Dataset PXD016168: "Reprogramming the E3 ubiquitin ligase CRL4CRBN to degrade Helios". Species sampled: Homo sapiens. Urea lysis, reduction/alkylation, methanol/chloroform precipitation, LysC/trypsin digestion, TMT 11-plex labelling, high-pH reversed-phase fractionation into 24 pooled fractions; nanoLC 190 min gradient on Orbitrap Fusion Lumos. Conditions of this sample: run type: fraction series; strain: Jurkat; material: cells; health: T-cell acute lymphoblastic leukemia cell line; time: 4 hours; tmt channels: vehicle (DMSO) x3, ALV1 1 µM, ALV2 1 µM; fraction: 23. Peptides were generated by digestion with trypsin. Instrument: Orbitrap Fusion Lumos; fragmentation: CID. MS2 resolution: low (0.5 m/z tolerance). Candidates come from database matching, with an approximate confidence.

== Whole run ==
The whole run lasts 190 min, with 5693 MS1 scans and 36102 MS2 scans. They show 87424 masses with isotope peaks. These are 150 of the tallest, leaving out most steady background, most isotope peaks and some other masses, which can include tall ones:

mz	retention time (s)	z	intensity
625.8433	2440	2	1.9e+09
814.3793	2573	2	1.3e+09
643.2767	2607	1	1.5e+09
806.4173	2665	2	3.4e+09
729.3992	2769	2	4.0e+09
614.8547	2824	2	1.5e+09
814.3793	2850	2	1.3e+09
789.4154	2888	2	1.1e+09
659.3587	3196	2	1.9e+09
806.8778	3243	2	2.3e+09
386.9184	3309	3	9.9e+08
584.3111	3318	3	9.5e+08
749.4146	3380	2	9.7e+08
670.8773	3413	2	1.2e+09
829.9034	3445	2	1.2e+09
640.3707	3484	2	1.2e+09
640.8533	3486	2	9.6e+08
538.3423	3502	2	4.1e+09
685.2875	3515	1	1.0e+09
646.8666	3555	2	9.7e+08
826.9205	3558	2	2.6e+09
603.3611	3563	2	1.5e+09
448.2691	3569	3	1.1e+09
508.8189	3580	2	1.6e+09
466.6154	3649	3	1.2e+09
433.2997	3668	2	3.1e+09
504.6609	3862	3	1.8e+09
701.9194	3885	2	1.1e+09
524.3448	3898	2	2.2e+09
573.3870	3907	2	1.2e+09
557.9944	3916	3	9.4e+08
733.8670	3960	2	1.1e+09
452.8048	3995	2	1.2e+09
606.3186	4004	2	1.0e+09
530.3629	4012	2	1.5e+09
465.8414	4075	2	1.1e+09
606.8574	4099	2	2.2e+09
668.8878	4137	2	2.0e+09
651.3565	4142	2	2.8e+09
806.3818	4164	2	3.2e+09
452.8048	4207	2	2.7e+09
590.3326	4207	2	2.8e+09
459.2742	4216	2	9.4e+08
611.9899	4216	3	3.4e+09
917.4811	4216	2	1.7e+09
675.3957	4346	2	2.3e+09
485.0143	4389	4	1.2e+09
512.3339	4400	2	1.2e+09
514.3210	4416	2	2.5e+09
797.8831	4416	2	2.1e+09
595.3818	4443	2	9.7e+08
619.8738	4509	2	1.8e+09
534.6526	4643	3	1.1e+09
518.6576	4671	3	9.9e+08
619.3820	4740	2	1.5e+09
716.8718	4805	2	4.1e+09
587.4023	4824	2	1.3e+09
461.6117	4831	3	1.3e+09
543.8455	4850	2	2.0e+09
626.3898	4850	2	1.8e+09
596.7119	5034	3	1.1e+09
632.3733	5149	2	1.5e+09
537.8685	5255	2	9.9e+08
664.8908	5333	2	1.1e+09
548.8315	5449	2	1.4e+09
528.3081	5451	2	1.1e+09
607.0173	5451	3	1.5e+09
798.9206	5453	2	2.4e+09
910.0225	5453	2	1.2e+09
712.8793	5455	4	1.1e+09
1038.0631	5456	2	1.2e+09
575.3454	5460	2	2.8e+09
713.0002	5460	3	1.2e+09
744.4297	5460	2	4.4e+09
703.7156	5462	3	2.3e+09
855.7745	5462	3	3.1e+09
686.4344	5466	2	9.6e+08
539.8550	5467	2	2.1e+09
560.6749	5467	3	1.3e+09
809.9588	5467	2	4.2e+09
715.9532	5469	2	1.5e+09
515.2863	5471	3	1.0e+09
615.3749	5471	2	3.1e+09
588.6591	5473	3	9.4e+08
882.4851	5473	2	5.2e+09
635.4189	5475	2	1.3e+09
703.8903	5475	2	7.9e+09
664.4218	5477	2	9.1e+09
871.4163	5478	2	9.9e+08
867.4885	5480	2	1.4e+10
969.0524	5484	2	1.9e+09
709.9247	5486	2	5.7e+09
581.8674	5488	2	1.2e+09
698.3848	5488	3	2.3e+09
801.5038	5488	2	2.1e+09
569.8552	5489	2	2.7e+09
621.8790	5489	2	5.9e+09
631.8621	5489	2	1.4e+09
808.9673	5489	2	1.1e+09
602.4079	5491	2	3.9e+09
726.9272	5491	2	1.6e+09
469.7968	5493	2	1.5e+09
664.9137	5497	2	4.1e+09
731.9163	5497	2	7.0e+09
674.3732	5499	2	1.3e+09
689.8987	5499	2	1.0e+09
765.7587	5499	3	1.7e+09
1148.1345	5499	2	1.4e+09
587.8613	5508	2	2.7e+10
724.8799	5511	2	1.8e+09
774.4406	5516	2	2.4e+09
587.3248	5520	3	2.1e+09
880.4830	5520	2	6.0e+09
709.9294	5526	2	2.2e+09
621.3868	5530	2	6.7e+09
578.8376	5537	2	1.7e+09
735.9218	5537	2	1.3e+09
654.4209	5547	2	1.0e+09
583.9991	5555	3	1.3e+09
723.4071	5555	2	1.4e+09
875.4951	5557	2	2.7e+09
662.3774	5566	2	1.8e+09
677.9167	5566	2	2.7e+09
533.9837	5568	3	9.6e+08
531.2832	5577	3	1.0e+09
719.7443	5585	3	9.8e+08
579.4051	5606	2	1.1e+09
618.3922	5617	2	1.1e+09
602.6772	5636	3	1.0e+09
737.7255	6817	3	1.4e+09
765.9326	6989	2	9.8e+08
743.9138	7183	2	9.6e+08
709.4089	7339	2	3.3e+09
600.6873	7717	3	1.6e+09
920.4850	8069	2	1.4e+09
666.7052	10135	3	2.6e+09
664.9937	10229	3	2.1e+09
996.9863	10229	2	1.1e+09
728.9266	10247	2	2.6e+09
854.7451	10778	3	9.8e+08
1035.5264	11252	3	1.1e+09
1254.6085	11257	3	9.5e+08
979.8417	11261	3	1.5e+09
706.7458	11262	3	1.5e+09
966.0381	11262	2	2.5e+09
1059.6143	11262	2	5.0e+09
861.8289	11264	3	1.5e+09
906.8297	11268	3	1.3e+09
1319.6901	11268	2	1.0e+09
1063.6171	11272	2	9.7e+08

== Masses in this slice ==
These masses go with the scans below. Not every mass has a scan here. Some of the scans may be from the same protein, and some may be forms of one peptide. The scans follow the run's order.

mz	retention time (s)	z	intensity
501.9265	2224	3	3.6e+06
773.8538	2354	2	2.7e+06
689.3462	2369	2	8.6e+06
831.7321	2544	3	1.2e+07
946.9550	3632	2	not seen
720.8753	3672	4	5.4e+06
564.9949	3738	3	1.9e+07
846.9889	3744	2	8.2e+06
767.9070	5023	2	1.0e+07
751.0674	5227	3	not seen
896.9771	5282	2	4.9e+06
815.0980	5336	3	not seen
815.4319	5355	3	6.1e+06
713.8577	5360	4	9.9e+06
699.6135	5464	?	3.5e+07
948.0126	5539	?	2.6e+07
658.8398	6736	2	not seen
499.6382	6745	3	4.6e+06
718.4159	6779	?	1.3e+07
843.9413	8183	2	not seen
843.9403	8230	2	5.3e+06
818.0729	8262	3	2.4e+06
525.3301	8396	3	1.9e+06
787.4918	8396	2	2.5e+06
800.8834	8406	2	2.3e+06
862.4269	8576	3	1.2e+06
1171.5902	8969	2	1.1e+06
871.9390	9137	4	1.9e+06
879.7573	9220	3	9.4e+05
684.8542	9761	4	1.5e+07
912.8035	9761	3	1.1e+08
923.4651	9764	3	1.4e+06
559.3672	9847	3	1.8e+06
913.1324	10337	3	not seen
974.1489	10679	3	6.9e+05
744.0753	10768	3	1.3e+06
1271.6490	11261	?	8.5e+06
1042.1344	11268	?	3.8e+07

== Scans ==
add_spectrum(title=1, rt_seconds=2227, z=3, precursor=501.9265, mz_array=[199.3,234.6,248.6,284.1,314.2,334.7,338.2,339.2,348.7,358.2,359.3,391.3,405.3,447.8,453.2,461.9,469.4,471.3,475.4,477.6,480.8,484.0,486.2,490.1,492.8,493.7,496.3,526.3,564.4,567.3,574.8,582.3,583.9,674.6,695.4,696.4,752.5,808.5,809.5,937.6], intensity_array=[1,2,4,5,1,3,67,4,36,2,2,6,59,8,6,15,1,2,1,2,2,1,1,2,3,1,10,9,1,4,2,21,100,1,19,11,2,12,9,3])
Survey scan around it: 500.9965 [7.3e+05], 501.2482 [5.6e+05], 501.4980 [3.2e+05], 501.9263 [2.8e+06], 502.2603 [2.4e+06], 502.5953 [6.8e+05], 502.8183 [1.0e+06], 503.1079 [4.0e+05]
Likeliest peptide: (tmt)-EHAELIEDYR, very high, 99%
Labelled peaks:
ion	m/z
y2	338.2
y3	453.2
y4	582.3
y5	695.4
y6	808.5
y7	937.6
b2	496.3
b2++	248.6
b3	567.3
b3++	284.1
b6++	461.9
b7++	526.3
b8++	583.9
b8-H2O++	574.8

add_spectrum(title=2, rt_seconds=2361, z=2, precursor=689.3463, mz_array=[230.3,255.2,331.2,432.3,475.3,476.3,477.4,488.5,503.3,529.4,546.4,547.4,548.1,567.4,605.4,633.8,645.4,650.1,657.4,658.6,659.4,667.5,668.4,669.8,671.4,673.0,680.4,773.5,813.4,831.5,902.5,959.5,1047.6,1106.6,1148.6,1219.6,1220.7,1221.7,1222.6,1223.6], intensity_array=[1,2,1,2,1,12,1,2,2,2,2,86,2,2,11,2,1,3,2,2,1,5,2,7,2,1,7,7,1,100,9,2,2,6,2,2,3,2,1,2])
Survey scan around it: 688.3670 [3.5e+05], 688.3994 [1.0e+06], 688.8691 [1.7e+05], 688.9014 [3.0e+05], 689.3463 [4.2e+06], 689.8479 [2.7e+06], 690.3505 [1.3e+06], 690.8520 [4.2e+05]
Likeliest peptide: (tmt)-TTDPEEGFPR, very high, 99%
Labelled peaks:
ion	m/z
y4	476.3
y5	605.4
y7	831.5
y9	1047.6
b2	432.3
b3	547.4
b5	773.5
b6	902.5
b7	959.5
b8	1106.6
y2-NH3	255.2
y7-H2O	813.4
b3-H2O	529.4
precursor-H2O++	680.4
y4 13C	477.4

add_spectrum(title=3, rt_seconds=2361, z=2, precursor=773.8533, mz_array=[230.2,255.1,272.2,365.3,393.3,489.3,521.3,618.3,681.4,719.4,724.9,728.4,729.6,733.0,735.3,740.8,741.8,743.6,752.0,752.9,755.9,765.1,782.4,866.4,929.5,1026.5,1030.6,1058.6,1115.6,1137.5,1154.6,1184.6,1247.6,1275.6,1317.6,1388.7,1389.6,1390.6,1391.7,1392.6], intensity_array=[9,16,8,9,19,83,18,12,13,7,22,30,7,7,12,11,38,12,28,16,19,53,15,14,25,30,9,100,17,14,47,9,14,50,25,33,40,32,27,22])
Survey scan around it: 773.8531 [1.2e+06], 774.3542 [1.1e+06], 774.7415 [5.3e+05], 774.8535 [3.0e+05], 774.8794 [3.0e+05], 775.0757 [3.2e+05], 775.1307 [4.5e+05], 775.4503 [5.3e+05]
Likeliest peptide: (tmt)-YQC(cam)TFEGC(cam)PR, very high, 99%
Labelled peaks:
ion	m/z
y2	272.2
y4	489.3
y5	618.3
y7	866.4
y8	1026.5
y9	1154.6
b1	393.3
b2	521.3
b3	681.4
b4	782.4
b5	929.5
b6	1058.6
b7	1115.6
b8	1275.6
y2-NH3	255.1
y9-NH3	1137.5
a1	365.3
a8	1247.6
precursor-H2O++	765.1

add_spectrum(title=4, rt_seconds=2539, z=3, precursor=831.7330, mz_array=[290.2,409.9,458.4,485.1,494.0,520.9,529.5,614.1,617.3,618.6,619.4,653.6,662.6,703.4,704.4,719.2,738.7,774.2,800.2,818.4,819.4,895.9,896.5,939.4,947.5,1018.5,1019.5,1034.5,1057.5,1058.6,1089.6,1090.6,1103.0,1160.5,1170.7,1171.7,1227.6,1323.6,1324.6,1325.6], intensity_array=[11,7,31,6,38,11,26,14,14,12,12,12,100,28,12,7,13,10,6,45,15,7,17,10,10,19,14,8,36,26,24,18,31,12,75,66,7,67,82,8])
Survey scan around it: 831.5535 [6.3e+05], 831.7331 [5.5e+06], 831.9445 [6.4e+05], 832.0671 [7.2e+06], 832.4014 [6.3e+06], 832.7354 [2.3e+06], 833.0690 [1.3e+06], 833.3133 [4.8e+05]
Likeliest peptide: (tmt)-SQGDSNPAAIPHAAEDIQGDDR, very high, 99%
Labelled peaks:
ion	m/z
y2	290.2
y6	703.4
y8	947.5
y9	1018.5
y10	1089.6
y11++	614.1
y12	1323.6
y12++	662.6
y13++	719.2
y18++	939.4
b4	617.3
b7++	458.4
b8++	494.0
b9	1057.5
b9++	529.5
b10	1170.7
b13++	738.7
b14++	774.2
b20++	1103.0
b21++	1160.5
y12-H2O++	653.6
y7 or b6	818.4
y9 13C	1019.5
b9 13C	1058.6
y10 13C	1090.6
b10 13C	1171.7

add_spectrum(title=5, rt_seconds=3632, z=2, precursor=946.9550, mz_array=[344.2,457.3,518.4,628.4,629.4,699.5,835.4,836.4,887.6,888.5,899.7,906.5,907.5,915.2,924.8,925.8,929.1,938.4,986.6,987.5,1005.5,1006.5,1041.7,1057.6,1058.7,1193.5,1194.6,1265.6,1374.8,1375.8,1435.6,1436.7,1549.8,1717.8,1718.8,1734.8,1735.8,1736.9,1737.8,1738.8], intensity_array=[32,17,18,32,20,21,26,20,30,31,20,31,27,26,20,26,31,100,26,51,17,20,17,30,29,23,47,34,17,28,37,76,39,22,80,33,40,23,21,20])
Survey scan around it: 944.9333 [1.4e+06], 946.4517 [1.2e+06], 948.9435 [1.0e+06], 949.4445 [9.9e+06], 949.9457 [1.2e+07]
Likeliest peptide: (tmt)-NIGNAGMVAGMENNDR picked at isotope +1, very high, 99%
Labelled peaks:
ion	m/z
y4	518.4
y7	835.4
y8	906.5
y9	1005.5
y11	1193.5
y14	1435.6
b1	344.2
b2	457.3
b4	628.4
b5	699.5
b7	887.6
b8	986.6
b9	1057.6
b12	1374.8
b15	1717.8
precursor-NH3++	938.4

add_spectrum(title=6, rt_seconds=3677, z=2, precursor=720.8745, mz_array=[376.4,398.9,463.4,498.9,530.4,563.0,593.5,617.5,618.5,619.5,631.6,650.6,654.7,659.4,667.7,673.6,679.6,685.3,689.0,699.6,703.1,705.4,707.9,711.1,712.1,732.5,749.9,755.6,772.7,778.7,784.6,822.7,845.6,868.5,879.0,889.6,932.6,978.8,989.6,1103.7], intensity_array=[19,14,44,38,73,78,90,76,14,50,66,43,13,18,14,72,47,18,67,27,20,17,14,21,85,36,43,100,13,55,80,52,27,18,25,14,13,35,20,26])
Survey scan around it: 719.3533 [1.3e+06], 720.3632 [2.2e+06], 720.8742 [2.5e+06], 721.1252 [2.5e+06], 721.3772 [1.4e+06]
Likeliest peptide: unknown

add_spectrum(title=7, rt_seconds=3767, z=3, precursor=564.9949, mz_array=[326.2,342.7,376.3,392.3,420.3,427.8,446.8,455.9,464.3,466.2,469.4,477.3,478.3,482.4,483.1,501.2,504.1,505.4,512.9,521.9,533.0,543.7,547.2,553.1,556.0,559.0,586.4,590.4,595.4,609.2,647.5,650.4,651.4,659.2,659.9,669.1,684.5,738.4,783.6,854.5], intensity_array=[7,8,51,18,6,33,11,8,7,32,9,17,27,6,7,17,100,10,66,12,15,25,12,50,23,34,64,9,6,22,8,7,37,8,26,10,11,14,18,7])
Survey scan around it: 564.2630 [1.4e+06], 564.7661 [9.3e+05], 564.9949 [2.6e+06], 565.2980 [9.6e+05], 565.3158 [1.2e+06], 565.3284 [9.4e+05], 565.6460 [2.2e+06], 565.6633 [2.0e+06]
Likeliest peptide: (tmt)-ASQPAVATSFQK(tmt), very high, 99%
Labelled peaks:
ion	m/z
y1	376.3
y3	651.4
y3++	326.2
y4	738.4
y5++	420.3
y6++	455.9
b5	684.5
b5++	342.7
b6	783.6
b6++	392.3
b7	854.5
b7++	427.8
b8++	478.3
b9++	521.9
b11++	659.2
y6-H2O++	446.8
b8-H2O++	469.4
b9-H2O++	512.9
b10-H2O++	586.4
b11-H2O++	650.4
precursor-H2O+++	559.0

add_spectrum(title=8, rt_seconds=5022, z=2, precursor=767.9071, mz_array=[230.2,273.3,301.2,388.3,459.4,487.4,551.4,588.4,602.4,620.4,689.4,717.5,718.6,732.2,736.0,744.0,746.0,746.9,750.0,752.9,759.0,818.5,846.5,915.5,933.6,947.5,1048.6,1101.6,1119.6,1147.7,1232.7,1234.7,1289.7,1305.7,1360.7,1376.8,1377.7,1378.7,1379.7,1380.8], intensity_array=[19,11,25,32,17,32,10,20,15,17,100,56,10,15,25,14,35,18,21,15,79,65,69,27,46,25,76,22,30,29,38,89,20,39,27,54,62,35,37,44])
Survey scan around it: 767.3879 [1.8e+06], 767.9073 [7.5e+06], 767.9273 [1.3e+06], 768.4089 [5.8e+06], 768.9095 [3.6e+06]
Likeliest peptide: (tmt)-ASVTEESWLGAR, very high, 99%
Labelled peaks:
ion	m/z
y5	602.4
y6	689.4
y7	818.5
y8	947.5
y9	1048.6
y10	1147.7
y11	1234.7
b1	301.2
b2	388.3
b3	487.4
b4	588.4
b5	717.5
b6	846.5
b7	933.6
b8	1119.6
b9	1232.7
b10	1289.7
b11	1360.7
b7-H2O	915.5
b8-H2O	1101.6
a1	273.3
a3	459.4
precursor-H2O++	759.0
b5 13C	718.6

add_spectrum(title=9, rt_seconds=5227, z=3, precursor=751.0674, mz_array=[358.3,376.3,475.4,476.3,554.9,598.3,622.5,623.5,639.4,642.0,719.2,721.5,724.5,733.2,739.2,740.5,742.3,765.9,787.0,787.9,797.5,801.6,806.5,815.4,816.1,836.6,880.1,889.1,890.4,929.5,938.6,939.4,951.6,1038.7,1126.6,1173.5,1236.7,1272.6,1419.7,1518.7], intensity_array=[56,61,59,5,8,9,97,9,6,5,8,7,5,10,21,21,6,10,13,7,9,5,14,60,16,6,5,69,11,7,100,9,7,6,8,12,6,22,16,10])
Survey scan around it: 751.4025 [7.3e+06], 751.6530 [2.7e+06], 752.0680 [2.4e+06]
Likeliest peptide: (tmt)-QPPSTPTSTSSDDVFVK(tmt), very high, 99%
Labelled peaks:
ion	m/z
y1	376.3
y2	475.4
y3	622.5
y4	721.5
y5	836.6
y6	951.6
y7	1038.7
b1	358.3
b4	639.4
b5	740.5
b9	1126.6
b13++	765.9
b14++	815.4
b15++	889.1
b10-H2O++	598.3
b11-H2O++	642.0
b14-H2O++	806.5
b15-H2O++	880.1
b16-H2O++	929.5
y15-NH3++ or y15-H2O++	890.4
b7 or b16++	938.6
y3 13C	623.5

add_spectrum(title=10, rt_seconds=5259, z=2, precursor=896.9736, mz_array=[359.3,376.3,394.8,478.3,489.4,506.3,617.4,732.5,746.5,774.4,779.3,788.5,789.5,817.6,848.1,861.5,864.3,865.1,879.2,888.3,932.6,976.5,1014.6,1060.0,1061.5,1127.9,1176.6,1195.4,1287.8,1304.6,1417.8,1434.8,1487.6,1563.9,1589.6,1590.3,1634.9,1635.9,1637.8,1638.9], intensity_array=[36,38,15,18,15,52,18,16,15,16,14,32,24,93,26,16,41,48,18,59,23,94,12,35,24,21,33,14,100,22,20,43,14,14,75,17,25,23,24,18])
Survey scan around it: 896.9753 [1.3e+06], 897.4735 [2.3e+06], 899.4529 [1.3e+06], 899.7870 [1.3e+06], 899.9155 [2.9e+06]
Likeliest peptide: (tmt)-EFPEEDAEQLK(tmt), very high, 99%
Labelled peaks:
ion	m/z
y1	376.3
y2	489.4
y3	617.4
y4	746.5
y5	817.6
y6	932.6
y7	1061.5
y9	1287.8
y10	1434.8
b1	359.3
b2	506.3
b4	732.5
b5	861.5
b6	976.5
b8	1176.6
b9	1304.6
b10	1417.8
a2	478.3
precursor-H2O++	888.3

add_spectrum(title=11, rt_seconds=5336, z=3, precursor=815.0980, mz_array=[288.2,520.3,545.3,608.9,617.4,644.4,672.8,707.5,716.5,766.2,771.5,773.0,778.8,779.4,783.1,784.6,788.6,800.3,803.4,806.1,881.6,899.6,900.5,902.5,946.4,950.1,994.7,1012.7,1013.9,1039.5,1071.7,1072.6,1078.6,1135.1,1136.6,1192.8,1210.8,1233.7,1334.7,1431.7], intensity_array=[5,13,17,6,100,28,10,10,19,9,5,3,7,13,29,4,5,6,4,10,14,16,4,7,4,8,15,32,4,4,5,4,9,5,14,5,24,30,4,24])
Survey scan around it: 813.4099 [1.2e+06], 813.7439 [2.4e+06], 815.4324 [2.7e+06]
Likeliest peptide: (tmt)-TVDVPASLPTPPHNNQEELR, very high, 99%
Labelled peaks:
ion	m/z
y2	288.2
y6	788.6
y7	902.5
y8	1039.5
y8++	520.3
y9	1136.6
y10	1233.7
y10++	617.4
y11	1334.7
y12	1431.7
y12++	716.5
y13++	773.0
b3	545.3
b4	644.4
b7	899.6
b8	1012.7
b10	1210.8
b18++	1078.6
b19++	1135.1
y12-H2O++	707.5
b7-H2O	881.6
b8-H2O	994.7
b10-H2O	1192.8
a6	784.6
b8 13C	1013.9

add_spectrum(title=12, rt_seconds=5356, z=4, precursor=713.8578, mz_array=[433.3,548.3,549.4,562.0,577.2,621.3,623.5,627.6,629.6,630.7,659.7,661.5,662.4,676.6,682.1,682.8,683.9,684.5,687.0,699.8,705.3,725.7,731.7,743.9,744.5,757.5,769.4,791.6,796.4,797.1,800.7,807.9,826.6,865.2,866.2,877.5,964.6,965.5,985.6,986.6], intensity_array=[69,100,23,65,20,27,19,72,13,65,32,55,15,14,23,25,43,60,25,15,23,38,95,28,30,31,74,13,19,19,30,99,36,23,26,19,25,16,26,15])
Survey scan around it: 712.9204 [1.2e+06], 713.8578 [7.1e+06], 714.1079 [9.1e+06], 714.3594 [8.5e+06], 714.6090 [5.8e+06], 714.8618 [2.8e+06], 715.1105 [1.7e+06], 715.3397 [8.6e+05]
Likeliest peptide: (tmt)-LQNGDLDHMIPQHC(cam)SSELDGK(tmt), very high, 99%
Labelled peaks:
ion	m/z
y2	433.3
y3	548.3
y4	661.5
y6	877.5
y7	964.6
y11++	743.9
y12++	800.7
y13++	866.2
b5	757.5
b7	985.6
b8++	562.0
b9++	627.6
b10++	683.9
b12++	796.4
b13++	865.2
b15+++	659.7
b18+++	769.4
b20+++	826.6
y12-H2O++	791.6
y3 13C	549.4
y4 13C	662.4
y7 13C	965.5
b7 13C	986.6

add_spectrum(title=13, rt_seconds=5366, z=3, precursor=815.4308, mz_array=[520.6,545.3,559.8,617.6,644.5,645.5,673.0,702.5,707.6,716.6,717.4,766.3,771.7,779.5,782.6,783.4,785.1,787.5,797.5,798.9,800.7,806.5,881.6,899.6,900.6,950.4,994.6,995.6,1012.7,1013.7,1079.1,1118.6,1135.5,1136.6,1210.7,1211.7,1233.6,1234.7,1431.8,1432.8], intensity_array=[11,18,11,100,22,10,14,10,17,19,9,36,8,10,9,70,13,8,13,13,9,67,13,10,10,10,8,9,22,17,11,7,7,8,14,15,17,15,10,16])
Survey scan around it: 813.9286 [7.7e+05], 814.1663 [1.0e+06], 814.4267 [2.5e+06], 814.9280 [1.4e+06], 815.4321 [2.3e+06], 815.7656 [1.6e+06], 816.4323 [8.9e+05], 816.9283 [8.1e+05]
Likeliest peptide: (tmt)-TVDVPASLPTPPHNNQEELR picked at isotope +1, very high, 98%
Labelled peaks:
ion	m/z
y9	1136.6
y10	1233.6
y10++	617.6
y12	1431.8
y12++	716.6
y17++	950.4
b3	545.3
b4	644.5
b7	899.6
b8	1012.7
b10	1210.7
b13++	771.7
b19++	1135.5
y9-H2O	1118.6
y12-H2O++	707.6
b7-H2O	881.6
b8-H2O	994.6
b4 13C	645.5
b8 13C	1013.7
y10 13C	1234.7

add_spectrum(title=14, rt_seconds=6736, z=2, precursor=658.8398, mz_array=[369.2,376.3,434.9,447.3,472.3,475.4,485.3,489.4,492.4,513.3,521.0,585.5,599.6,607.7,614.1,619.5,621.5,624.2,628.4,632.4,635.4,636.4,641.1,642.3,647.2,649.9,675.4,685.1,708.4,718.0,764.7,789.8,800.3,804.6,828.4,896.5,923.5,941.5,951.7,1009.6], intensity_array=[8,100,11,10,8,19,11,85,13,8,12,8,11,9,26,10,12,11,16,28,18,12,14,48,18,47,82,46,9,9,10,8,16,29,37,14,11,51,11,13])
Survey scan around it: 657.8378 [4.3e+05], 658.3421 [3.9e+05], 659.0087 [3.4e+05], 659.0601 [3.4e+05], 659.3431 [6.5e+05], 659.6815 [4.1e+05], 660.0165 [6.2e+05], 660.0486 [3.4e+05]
Likeliest peptide: YSDFEWLK(tmt), very high, 99%
Labelled peaks:
ion	m/z
y1	376.3
y2	489.4
y3	675.4
y4	804.6
y5	951.7
b4	513.3
b5	642.3
b6	828.4
b7	941.5
y2-NH3	472.3
b7-H2O	923.5
precursor-H2O++	649.9

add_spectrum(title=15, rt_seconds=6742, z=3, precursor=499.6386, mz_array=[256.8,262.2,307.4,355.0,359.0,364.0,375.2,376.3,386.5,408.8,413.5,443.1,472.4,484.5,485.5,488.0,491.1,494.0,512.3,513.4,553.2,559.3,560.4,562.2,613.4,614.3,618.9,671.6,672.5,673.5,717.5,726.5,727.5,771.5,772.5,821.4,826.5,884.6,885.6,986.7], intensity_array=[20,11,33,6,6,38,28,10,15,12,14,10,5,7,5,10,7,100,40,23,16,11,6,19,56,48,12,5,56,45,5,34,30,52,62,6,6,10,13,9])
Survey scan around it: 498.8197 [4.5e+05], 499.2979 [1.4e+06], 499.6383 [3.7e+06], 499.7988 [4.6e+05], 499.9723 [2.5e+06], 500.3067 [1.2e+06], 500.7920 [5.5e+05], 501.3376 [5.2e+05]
Likeliest peptide: (tmt)-LESLVLTHLSR, very high, 99%
Labelled peaks:
ion	m/z
y2	262.2
y3	375.2
y4	512.3
y4++	256.8
y5	613.4
y5++	307.4
y6	726.5
y6++	364.0
y7++	413.5
b2	472.4
b3	559.3
b4	672.5
b5	771.5
b5++	386.5
b6	884.6
b6++	443.1
b8++	562.2
b7-H2O++	484.5
y3 13C	376.3

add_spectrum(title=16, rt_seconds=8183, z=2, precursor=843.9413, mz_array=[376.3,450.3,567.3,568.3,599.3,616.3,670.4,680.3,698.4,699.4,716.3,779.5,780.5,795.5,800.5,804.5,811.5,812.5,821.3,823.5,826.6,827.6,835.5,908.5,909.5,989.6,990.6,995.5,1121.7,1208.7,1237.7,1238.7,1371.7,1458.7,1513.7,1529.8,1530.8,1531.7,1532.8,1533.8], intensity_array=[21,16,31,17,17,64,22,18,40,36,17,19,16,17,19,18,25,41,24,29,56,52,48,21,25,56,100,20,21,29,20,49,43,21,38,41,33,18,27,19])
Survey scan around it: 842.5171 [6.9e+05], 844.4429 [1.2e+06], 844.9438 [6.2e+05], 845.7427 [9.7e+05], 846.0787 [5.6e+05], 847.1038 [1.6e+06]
Likeliest peptide: (tmt)-SYSMPISIEFQR, very high, 99%
Labelled peaks:
ion	m/z
y3	450.3
y6	779.5
y8	989.6
b3	567.3
b4	698.4
b5	795.5
b6	908.5
b7	995.5
b9	1237.7
b4-H2O	680.3
a4	670.4

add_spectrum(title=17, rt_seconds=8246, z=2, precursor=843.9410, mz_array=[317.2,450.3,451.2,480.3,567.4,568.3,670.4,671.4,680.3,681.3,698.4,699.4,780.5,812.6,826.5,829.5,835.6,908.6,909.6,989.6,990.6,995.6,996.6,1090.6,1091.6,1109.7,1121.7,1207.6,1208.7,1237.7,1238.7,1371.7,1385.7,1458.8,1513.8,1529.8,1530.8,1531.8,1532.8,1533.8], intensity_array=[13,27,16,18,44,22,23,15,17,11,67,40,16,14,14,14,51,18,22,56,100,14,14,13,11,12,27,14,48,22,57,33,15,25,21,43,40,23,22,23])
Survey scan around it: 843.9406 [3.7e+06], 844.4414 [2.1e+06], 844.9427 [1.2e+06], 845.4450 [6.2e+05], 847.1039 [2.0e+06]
Same precursor as scan 16. Recurring here: that scan's b3, b4, b6, b7, b9, y3 and y8.
Likeliest peptide: (tmt)-SYSMPISIEFQR, very high, 99%
Labelled peaks:
ion	m/z
y3	450.3
y8	989.6
y10	1207.6
b1	317.2
b2	480.3
b3	567.4
b4	698.4
b6	908.6
b7	995.6
b9	1237.7
b4-H2O	680.3
b8-H2O	1090.6
a4	670.4
b3 13C	568.3
b4 13C	699.4
b8-H2O 13C	1091.6

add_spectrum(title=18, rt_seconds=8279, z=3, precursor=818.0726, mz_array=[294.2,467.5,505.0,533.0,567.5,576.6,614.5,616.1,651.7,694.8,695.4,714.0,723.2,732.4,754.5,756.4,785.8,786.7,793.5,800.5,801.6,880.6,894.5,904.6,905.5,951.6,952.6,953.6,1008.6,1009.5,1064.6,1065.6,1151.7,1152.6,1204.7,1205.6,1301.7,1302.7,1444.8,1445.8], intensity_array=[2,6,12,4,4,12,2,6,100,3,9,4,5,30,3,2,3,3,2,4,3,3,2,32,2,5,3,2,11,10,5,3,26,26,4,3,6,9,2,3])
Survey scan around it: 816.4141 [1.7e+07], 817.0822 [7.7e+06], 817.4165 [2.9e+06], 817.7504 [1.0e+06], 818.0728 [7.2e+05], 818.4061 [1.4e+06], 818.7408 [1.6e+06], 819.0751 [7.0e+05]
Likeliest peptide: (tmt)-EAEAYTGLSPPVPSFNC(cam)EVR, high, 90%
Labelled peaks:
ion	m/z
y8	1008.6
y8++	505.0
y10	1204.7
y11	1301.7
y11++	651.7
b5	793.5
b6	894.5
b7	951.6
b8	1064.6
b9	1151.7
b9++	576.6
b12	1444.8
b12++	723.2
b10-H2O++	616.1
b12-H2O++	714.0
b7 13C	952.6
b8 13C	1065.6
y10 13C	1205.6

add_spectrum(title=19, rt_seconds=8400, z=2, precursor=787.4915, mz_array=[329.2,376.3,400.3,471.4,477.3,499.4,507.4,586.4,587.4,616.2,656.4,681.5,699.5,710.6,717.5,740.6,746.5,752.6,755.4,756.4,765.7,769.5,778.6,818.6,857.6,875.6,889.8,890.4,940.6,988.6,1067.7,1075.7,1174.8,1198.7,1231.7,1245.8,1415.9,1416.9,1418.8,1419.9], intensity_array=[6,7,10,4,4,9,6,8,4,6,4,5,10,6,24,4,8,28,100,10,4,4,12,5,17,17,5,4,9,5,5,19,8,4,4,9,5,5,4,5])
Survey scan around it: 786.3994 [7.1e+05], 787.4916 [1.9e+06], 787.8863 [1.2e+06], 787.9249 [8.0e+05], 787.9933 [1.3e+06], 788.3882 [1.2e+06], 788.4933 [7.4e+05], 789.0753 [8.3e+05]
Likeliest peptide: (tmt)-VAVSLGTPIMK(tmt), very high, 99%
Labelled peaks:
ion	m/z
y1	376.3
y2	507.4
y4	717.5
y5	818.6
y6	875.6
y7	988.6
y8	1075.7
y9	1174.8
y10	1245.8
b1	329.2
b2	400.3
b3	499.4
b4	586.4
b7	857.6
b9	1067.7
b10	1198.7
b5-H2O	681.5
a3	471.4
b5 or y4-H2O	699.5
precursor-H2O++	778.6

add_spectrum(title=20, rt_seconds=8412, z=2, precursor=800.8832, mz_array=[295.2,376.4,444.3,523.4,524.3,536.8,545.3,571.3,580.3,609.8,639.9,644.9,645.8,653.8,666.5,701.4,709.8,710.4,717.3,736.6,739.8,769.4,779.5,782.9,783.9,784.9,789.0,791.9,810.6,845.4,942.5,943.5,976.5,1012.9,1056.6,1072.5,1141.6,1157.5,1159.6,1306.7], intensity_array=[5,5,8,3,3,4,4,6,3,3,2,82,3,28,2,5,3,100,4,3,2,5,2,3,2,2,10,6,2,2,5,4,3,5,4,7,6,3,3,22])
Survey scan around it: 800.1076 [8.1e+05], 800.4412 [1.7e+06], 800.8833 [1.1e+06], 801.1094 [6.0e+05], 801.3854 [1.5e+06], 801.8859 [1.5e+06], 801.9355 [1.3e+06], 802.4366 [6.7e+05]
Likeliest peptide: no reliable match

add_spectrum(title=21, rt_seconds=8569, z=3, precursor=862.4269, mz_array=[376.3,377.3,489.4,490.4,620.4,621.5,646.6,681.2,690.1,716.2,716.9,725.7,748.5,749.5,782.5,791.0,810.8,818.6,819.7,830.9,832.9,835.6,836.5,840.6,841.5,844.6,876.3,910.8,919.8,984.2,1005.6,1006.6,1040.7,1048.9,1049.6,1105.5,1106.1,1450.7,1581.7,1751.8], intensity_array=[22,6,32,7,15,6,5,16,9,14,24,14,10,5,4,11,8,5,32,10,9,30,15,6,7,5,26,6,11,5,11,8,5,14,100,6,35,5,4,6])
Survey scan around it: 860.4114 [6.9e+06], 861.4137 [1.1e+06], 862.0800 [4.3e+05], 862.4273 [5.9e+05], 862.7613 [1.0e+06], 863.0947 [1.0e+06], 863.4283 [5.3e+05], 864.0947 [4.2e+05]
Likeliest peptide: unassigned

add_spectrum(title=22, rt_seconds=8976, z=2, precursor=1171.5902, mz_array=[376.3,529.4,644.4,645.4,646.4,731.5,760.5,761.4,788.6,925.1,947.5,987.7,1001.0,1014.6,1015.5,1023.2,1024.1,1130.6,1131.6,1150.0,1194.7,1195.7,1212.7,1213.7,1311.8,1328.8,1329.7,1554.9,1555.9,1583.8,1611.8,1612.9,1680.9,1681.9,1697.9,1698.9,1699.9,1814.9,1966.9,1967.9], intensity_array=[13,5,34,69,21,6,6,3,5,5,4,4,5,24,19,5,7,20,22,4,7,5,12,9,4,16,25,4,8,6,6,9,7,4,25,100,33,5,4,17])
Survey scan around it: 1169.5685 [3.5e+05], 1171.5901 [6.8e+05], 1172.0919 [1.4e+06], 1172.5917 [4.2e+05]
Likeliest peptide: (tmt)-LWDSGPEPTPSWDGPDK(tmt), very high, 99%
Labelled peaks:
ion	m/z
y1	376.3
y4	645.4
y8	1130.6
y10	1328.8
y13	1611.8
y14	1698.9
b2	529.4
b3	644.4
b4	731.5
b5	788.6
b7	1014.6
b9	1212.7
b13	1697.9
b16	1966.9
y10-NH3	1311.8
y14-H2O	1680.9
b9-H2O	1194.7
y4 13C	646.4
b9-H2O 13C	1195.7
y14 13C	1699.9

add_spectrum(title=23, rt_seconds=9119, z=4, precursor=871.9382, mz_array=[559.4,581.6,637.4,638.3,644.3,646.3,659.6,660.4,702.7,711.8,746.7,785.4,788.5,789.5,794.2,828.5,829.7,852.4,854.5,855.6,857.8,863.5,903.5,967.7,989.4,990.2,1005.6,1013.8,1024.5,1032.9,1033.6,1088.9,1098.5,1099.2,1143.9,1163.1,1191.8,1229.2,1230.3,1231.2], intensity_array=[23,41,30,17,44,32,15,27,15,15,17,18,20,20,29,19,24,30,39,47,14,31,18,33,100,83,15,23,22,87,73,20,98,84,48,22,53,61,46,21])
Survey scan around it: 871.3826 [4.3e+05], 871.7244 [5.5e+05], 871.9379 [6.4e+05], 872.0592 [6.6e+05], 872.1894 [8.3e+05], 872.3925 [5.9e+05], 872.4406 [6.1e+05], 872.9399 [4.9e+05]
Likeliest peptide: (tmt)-EVTTGADSNGEMSPAELLHFQQQQALQVAR, high, 90%
Labelled peaks:
ion	m/z
y7	785.4
y17++	989.4
y18++	1032.9
y19++	1098.5
y20++	1163.1
b3	559.4
b4	660.4
b6	788.5
b7 or b16++	903.5

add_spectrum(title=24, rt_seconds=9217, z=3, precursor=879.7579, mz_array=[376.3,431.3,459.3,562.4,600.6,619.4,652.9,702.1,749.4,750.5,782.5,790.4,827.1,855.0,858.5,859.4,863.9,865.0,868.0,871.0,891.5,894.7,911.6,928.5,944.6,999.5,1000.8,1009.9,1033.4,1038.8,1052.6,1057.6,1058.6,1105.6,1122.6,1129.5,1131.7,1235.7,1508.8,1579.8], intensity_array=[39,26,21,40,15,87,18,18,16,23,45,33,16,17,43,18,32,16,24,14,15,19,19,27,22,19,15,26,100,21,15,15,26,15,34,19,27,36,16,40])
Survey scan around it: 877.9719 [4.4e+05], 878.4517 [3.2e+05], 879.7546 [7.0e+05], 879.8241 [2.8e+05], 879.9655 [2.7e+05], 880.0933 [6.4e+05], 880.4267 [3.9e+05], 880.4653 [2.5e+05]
Likeliest peptide: (tmt)-AFTEANDGSLC(cam)LAM(ox)EYGGEK(tmt), very high, 99%
Labelled peaks:
ion	m/z
y1	376.3
y3	562.4
y4	619.4
y5	782.5
y6	911.6
y7	1058.6
y8	1129.5
y10++	702.1
b5	749.4
b9	1122.6
b10	1235.7
b12	1508.8
b13	1579.8
b13++	790.4
b14++	863.9
b15++	928.5
b16++	1009.9
b17++	1038.8
b19++	1131.7
b2-NH3	431.3
b9-NH3	1105.6
b14-H2O++	855.0

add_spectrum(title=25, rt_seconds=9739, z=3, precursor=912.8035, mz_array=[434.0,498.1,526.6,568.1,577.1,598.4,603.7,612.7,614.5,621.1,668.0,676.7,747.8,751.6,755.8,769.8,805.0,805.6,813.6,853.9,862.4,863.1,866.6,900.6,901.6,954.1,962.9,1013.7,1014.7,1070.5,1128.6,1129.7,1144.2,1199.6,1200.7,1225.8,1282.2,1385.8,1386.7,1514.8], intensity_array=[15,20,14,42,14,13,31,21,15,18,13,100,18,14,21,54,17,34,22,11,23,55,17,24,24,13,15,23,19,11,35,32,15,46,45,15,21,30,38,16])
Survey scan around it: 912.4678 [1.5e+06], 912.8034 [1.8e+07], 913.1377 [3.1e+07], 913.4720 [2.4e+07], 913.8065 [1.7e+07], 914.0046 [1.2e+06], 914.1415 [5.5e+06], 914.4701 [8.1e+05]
Likeliest peptide: (tmt)-AVTLHDQGTAQWADLSSQFYLR, very high, 99%
Labelled peaks:
ion	m/z
y4	598.4
y6	813.6
y7	900.6
y8	1013.7
y9	1128.6
y10	1199.6
y11	1385.8
b4	614.5
b5	751.6
b6	866.6
b6++	434.0
b7++	498.1
b8++	526.6
b9++	577.1
b10++	612.7
b11++	676.7
b12++	769.8
b13++	805.0
b14++	862.4
b16++	962.9
b18++	1070.5
y9 13C	1129.7

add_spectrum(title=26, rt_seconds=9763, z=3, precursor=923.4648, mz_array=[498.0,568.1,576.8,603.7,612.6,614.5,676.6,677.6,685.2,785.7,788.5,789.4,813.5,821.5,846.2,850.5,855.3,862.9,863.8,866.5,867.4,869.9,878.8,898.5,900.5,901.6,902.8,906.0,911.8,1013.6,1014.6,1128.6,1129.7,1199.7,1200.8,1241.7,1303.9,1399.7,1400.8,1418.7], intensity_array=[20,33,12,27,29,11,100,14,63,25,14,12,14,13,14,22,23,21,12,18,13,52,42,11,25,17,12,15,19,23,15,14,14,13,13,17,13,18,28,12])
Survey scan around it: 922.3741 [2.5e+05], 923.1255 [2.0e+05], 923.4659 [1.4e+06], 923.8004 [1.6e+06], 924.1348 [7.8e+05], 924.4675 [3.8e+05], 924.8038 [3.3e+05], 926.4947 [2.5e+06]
Compared with scan 25, the neutral mass is about 31.98 Da heavier. The peaks in common include scan 25's b9++, b10++, b11++, y6, y7, y8, y9 and y10. Shifted by that mass, divided by the ion's charge: that scan's b12++ to 785.7, b14++ to 878.8.
Likeliest peptide: (tmt)-AVTLHDQGTAQW(diox)ADLSSQFYLR, high, 90%
Labelled peaks:
ion	m/z
y6	813.5
y7	900.5
y8	1013.6
y9	1128.6
y10	1199.7
b4	614.5
b6	866.5
b7++	498.0
b9++	576.8
b10++	612.6
b11++	676.6
b12++	785.7
b14++	878.8
y14-H2O++	850.5
b9-H2O++	568.1
b14-H2O++ or b14-NH3++	869.9
y7 13C	901.6
y8 13C	1014.6

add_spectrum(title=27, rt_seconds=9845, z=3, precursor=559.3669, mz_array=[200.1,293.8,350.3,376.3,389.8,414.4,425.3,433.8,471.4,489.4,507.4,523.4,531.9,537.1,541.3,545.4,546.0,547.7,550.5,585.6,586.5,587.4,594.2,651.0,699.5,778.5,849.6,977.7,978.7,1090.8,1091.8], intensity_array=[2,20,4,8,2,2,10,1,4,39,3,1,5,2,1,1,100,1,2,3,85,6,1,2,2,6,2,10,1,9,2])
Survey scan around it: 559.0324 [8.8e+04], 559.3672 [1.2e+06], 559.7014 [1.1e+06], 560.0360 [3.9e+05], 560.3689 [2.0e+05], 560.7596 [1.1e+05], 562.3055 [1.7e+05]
Likeliest peptide: (tmt)-IQPPIAQLPIK(tmt), very high, 99%
Labelled peaks:
ion	m/z
y1	376.3
y2	489.4
y3	586.5
y3++	293.8
y4	699.5
y4++	350.3
b5	778.5
b5++	389.8
b6	849.6
b6++	425.3
b7	977.7
b8	1090.8
b8++	546.0
b9-H2O++	585.6
y3 13C	587.4
b7 13C	978.7

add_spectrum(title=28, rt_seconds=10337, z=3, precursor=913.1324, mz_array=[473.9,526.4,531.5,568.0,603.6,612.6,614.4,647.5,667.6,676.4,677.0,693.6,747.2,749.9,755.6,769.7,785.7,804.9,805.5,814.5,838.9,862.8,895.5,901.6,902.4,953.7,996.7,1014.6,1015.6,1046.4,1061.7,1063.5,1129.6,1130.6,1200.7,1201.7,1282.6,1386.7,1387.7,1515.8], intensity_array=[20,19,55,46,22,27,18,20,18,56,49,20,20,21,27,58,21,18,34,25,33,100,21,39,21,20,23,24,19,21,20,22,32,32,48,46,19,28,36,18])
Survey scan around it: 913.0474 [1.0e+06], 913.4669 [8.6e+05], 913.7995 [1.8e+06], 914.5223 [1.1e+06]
Against scan 25, the neutral mass is about 0.99 Da heavier. The peaks in common include scan 25's b4, b8++, b10++, b11++, b12++, b13++ and b14++.
Likeliest peptide: (tmt)-AVTLHDQGTAQWADLSSQ(deam)FYLR, moderate, 80%
Labelled peaks:
ion	m/z
y6	814.5
y7	901.6
y8	1014.6
y9	1129.6
y10	1200.7
y11	1386.7
b4	614.4
b8++	526.4
b10++	612.6
b11++	676.4
b12++	769.7
b13++	804.9
b14++	862.8
b21++	1282.6
b11-H2O++	667.6
b16-H2O++	953.7
b18-H2O++	1061.7
y7 13C	902.4
y8 13C	1015.6
y10 13C	1201.7

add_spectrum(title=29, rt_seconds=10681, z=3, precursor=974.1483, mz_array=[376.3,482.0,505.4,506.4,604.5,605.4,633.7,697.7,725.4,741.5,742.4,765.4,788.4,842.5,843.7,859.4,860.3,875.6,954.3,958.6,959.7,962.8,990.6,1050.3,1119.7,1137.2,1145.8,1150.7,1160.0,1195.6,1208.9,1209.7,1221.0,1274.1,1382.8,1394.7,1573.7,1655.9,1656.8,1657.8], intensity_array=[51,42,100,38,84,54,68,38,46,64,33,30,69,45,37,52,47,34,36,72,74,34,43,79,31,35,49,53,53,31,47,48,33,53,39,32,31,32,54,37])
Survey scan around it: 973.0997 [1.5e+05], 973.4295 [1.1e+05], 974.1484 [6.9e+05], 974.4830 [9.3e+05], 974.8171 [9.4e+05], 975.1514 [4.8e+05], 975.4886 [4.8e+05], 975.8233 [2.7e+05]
Likeliest peptide: not identified

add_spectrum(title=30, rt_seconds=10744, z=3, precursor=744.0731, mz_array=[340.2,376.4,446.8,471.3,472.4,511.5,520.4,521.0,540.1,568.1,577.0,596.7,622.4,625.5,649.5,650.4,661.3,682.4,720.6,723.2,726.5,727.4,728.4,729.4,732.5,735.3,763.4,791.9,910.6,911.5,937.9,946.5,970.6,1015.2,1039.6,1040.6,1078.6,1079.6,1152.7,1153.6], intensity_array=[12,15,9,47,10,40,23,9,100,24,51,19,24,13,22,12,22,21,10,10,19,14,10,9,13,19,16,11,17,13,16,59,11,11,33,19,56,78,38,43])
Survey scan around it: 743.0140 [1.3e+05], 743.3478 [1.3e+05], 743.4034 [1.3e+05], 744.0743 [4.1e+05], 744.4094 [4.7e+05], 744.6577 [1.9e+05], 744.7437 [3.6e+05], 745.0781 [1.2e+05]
Likeliest peptide: (tmt)-LQPPSGTELPAFNPIVHPS, high, 90%
Labelled peaks:
ion	m/z
y3	340.2
y6	649.5
y7	763.4
y10	1078.6
y10++	540.1
y11++	596.7
b2	471.3
b8	1039.6
b8++	520.4
b9	1152.7
b9++	577.0
b10++	625.5
b13++	791.9
b16++	946.5
y12++ or b11++	661.3
b7 or y8	910.6
b2 13C	472.4
y6 13C	650.4
b8 13C	1040.6

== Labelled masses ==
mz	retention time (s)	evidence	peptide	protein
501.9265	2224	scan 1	(tmt)-EHAELIEDYR	KMT2C
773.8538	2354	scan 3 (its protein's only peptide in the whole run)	(tmt)-YQC(cam)TFEGC(cam)PR	MTF1 (rests on one peptide)
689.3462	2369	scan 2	(tmt)-TTDPEEGFPR	NFATC1
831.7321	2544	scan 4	(tmt)-SQGDSNPAAIPHAAEDIQGDDR	PAFAH1B2
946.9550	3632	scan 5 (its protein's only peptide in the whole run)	(tmt)-NIGNAGMVAGMENNDR picked at isotope +1	IRAG2 (rests on one peptide)
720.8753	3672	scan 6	unknown	-
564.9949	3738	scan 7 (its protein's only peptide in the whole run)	(tmt)-ASQPAVATSFQK(tmt)	MYB (rests on one peptide)
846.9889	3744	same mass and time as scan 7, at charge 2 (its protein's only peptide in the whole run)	(tmt)-ASQPAVATSFQK(tmt)	MYB (rests on one peptide)
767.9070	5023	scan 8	(tmt)-ASVTEESWLGAR	NFATC1
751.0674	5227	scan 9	(tmt)-QPPSTPTSTSSDDVFVK(tmt)	KMT2C
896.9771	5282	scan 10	(tmt)-EFPEEDAEQLK(tmt)	KMT2C
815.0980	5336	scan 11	(tmt)-TVDVPASLPTPPHNNQEELR	KMT2C
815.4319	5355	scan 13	(tmt)-TVDVPASLPTPPHNNQEELR picked at isotope +1	KMT2C
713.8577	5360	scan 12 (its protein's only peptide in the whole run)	(tmt)-LQNGDLDHMIPQHC(cam)SSELDGK(tmt)	SLC39A14 (rests on one peptide)
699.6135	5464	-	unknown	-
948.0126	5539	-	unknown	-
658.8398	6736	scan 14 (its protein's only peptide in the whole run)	YSDFEWLK(tmt)	SNX12 (rests on one peptide)
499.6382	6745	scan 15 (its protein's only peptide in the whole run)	(tmt)-LESLVLTHLSR	ANKRD12 (rests on one peptide)
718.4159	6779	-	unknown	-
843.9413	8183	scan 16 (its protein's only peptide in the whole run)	(tmt)-SYSMPISIEFQR	LIN9 (rests on one peptide)
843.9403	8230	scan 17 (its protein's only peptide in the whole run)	(tmt)-SYSMPISIEFQR	LIN9 (rests on one peptide)
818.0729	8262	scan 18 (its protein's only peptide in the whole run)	(tmt)-EAEAYTGLSPPVPSFNC(cam)EVR	PJA2 (rests on one peptide)
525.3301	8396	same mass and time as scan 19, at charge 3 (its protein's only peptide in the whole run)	(tmt)-VAVSLGTPIMK(tmt)	ECT2 (rests on one peptide)
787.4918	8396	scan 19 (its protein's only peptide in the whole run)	(tmt)-VAVSLGTPIMK(tmt)	ECT2 (rests on one peptide)
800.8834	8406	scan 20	unknown	-
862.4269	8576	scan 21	unknown	-
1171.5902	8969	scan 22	(tmt)-LWDSGPEPTPSWDGPDK(tmt)	RNF31
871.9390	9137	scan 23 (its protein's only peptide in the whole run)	(tmt)-EVTTGADSNGEMSPAELLHFQQQQALQVAR	FOXP4 (rests on one peptide)
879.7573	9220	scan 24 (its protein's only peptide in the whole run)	(tmt)-AFTEANDGSLC(cam)LAM(ox)EYGGEK(tmt)	PBK (rests on one peptide)
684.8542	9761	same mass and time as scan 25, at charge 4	(tmt)-AVTLHDQGTAQWADLSSQFYLR	UBA1
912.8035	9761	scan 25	(tmt)-AVTLHDQGTAQWADLSSQFYLR	UBA1
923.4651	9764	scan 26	(tmt)-AVTLHDQGTAQW(diox)ADLSSQFYLR	UBA1
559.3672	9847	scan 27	(tmt)-IQPPIAQLPIK(tmt)	KMT2C
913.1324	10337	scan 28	(tmt)-AVTLHDQGTAQWADLSSQ(deam)FYLR (uncertain)	UBA1, if the peptide is right
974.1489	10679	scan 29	unknown	-
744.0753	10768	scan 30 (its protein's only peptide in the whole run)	(tmt)-LQPPSGTELPAFNPIVHPS	GGA1 (rests on one peptide)
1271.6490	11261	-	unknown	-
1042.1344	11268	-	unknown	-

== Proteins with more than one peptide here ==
- Scans 1, 9, 10, 11, 13 and 27: 5 peptides of Histone-lysine N-methyltransferase 2C (KMT2C, Q8NEZ4). These scans cover residues 1833-1849, 3225-3235, 3257-3266, 3351-3361 and 3968-3987 of its 4911 residues.
- Scans 2 and 8: 2 peptides of Nuclear factor of activated T-cells, cytoplasmic 1 (NFATC1, O95644). These scans cover residues 214-223 and 244-255 of its 943 residues.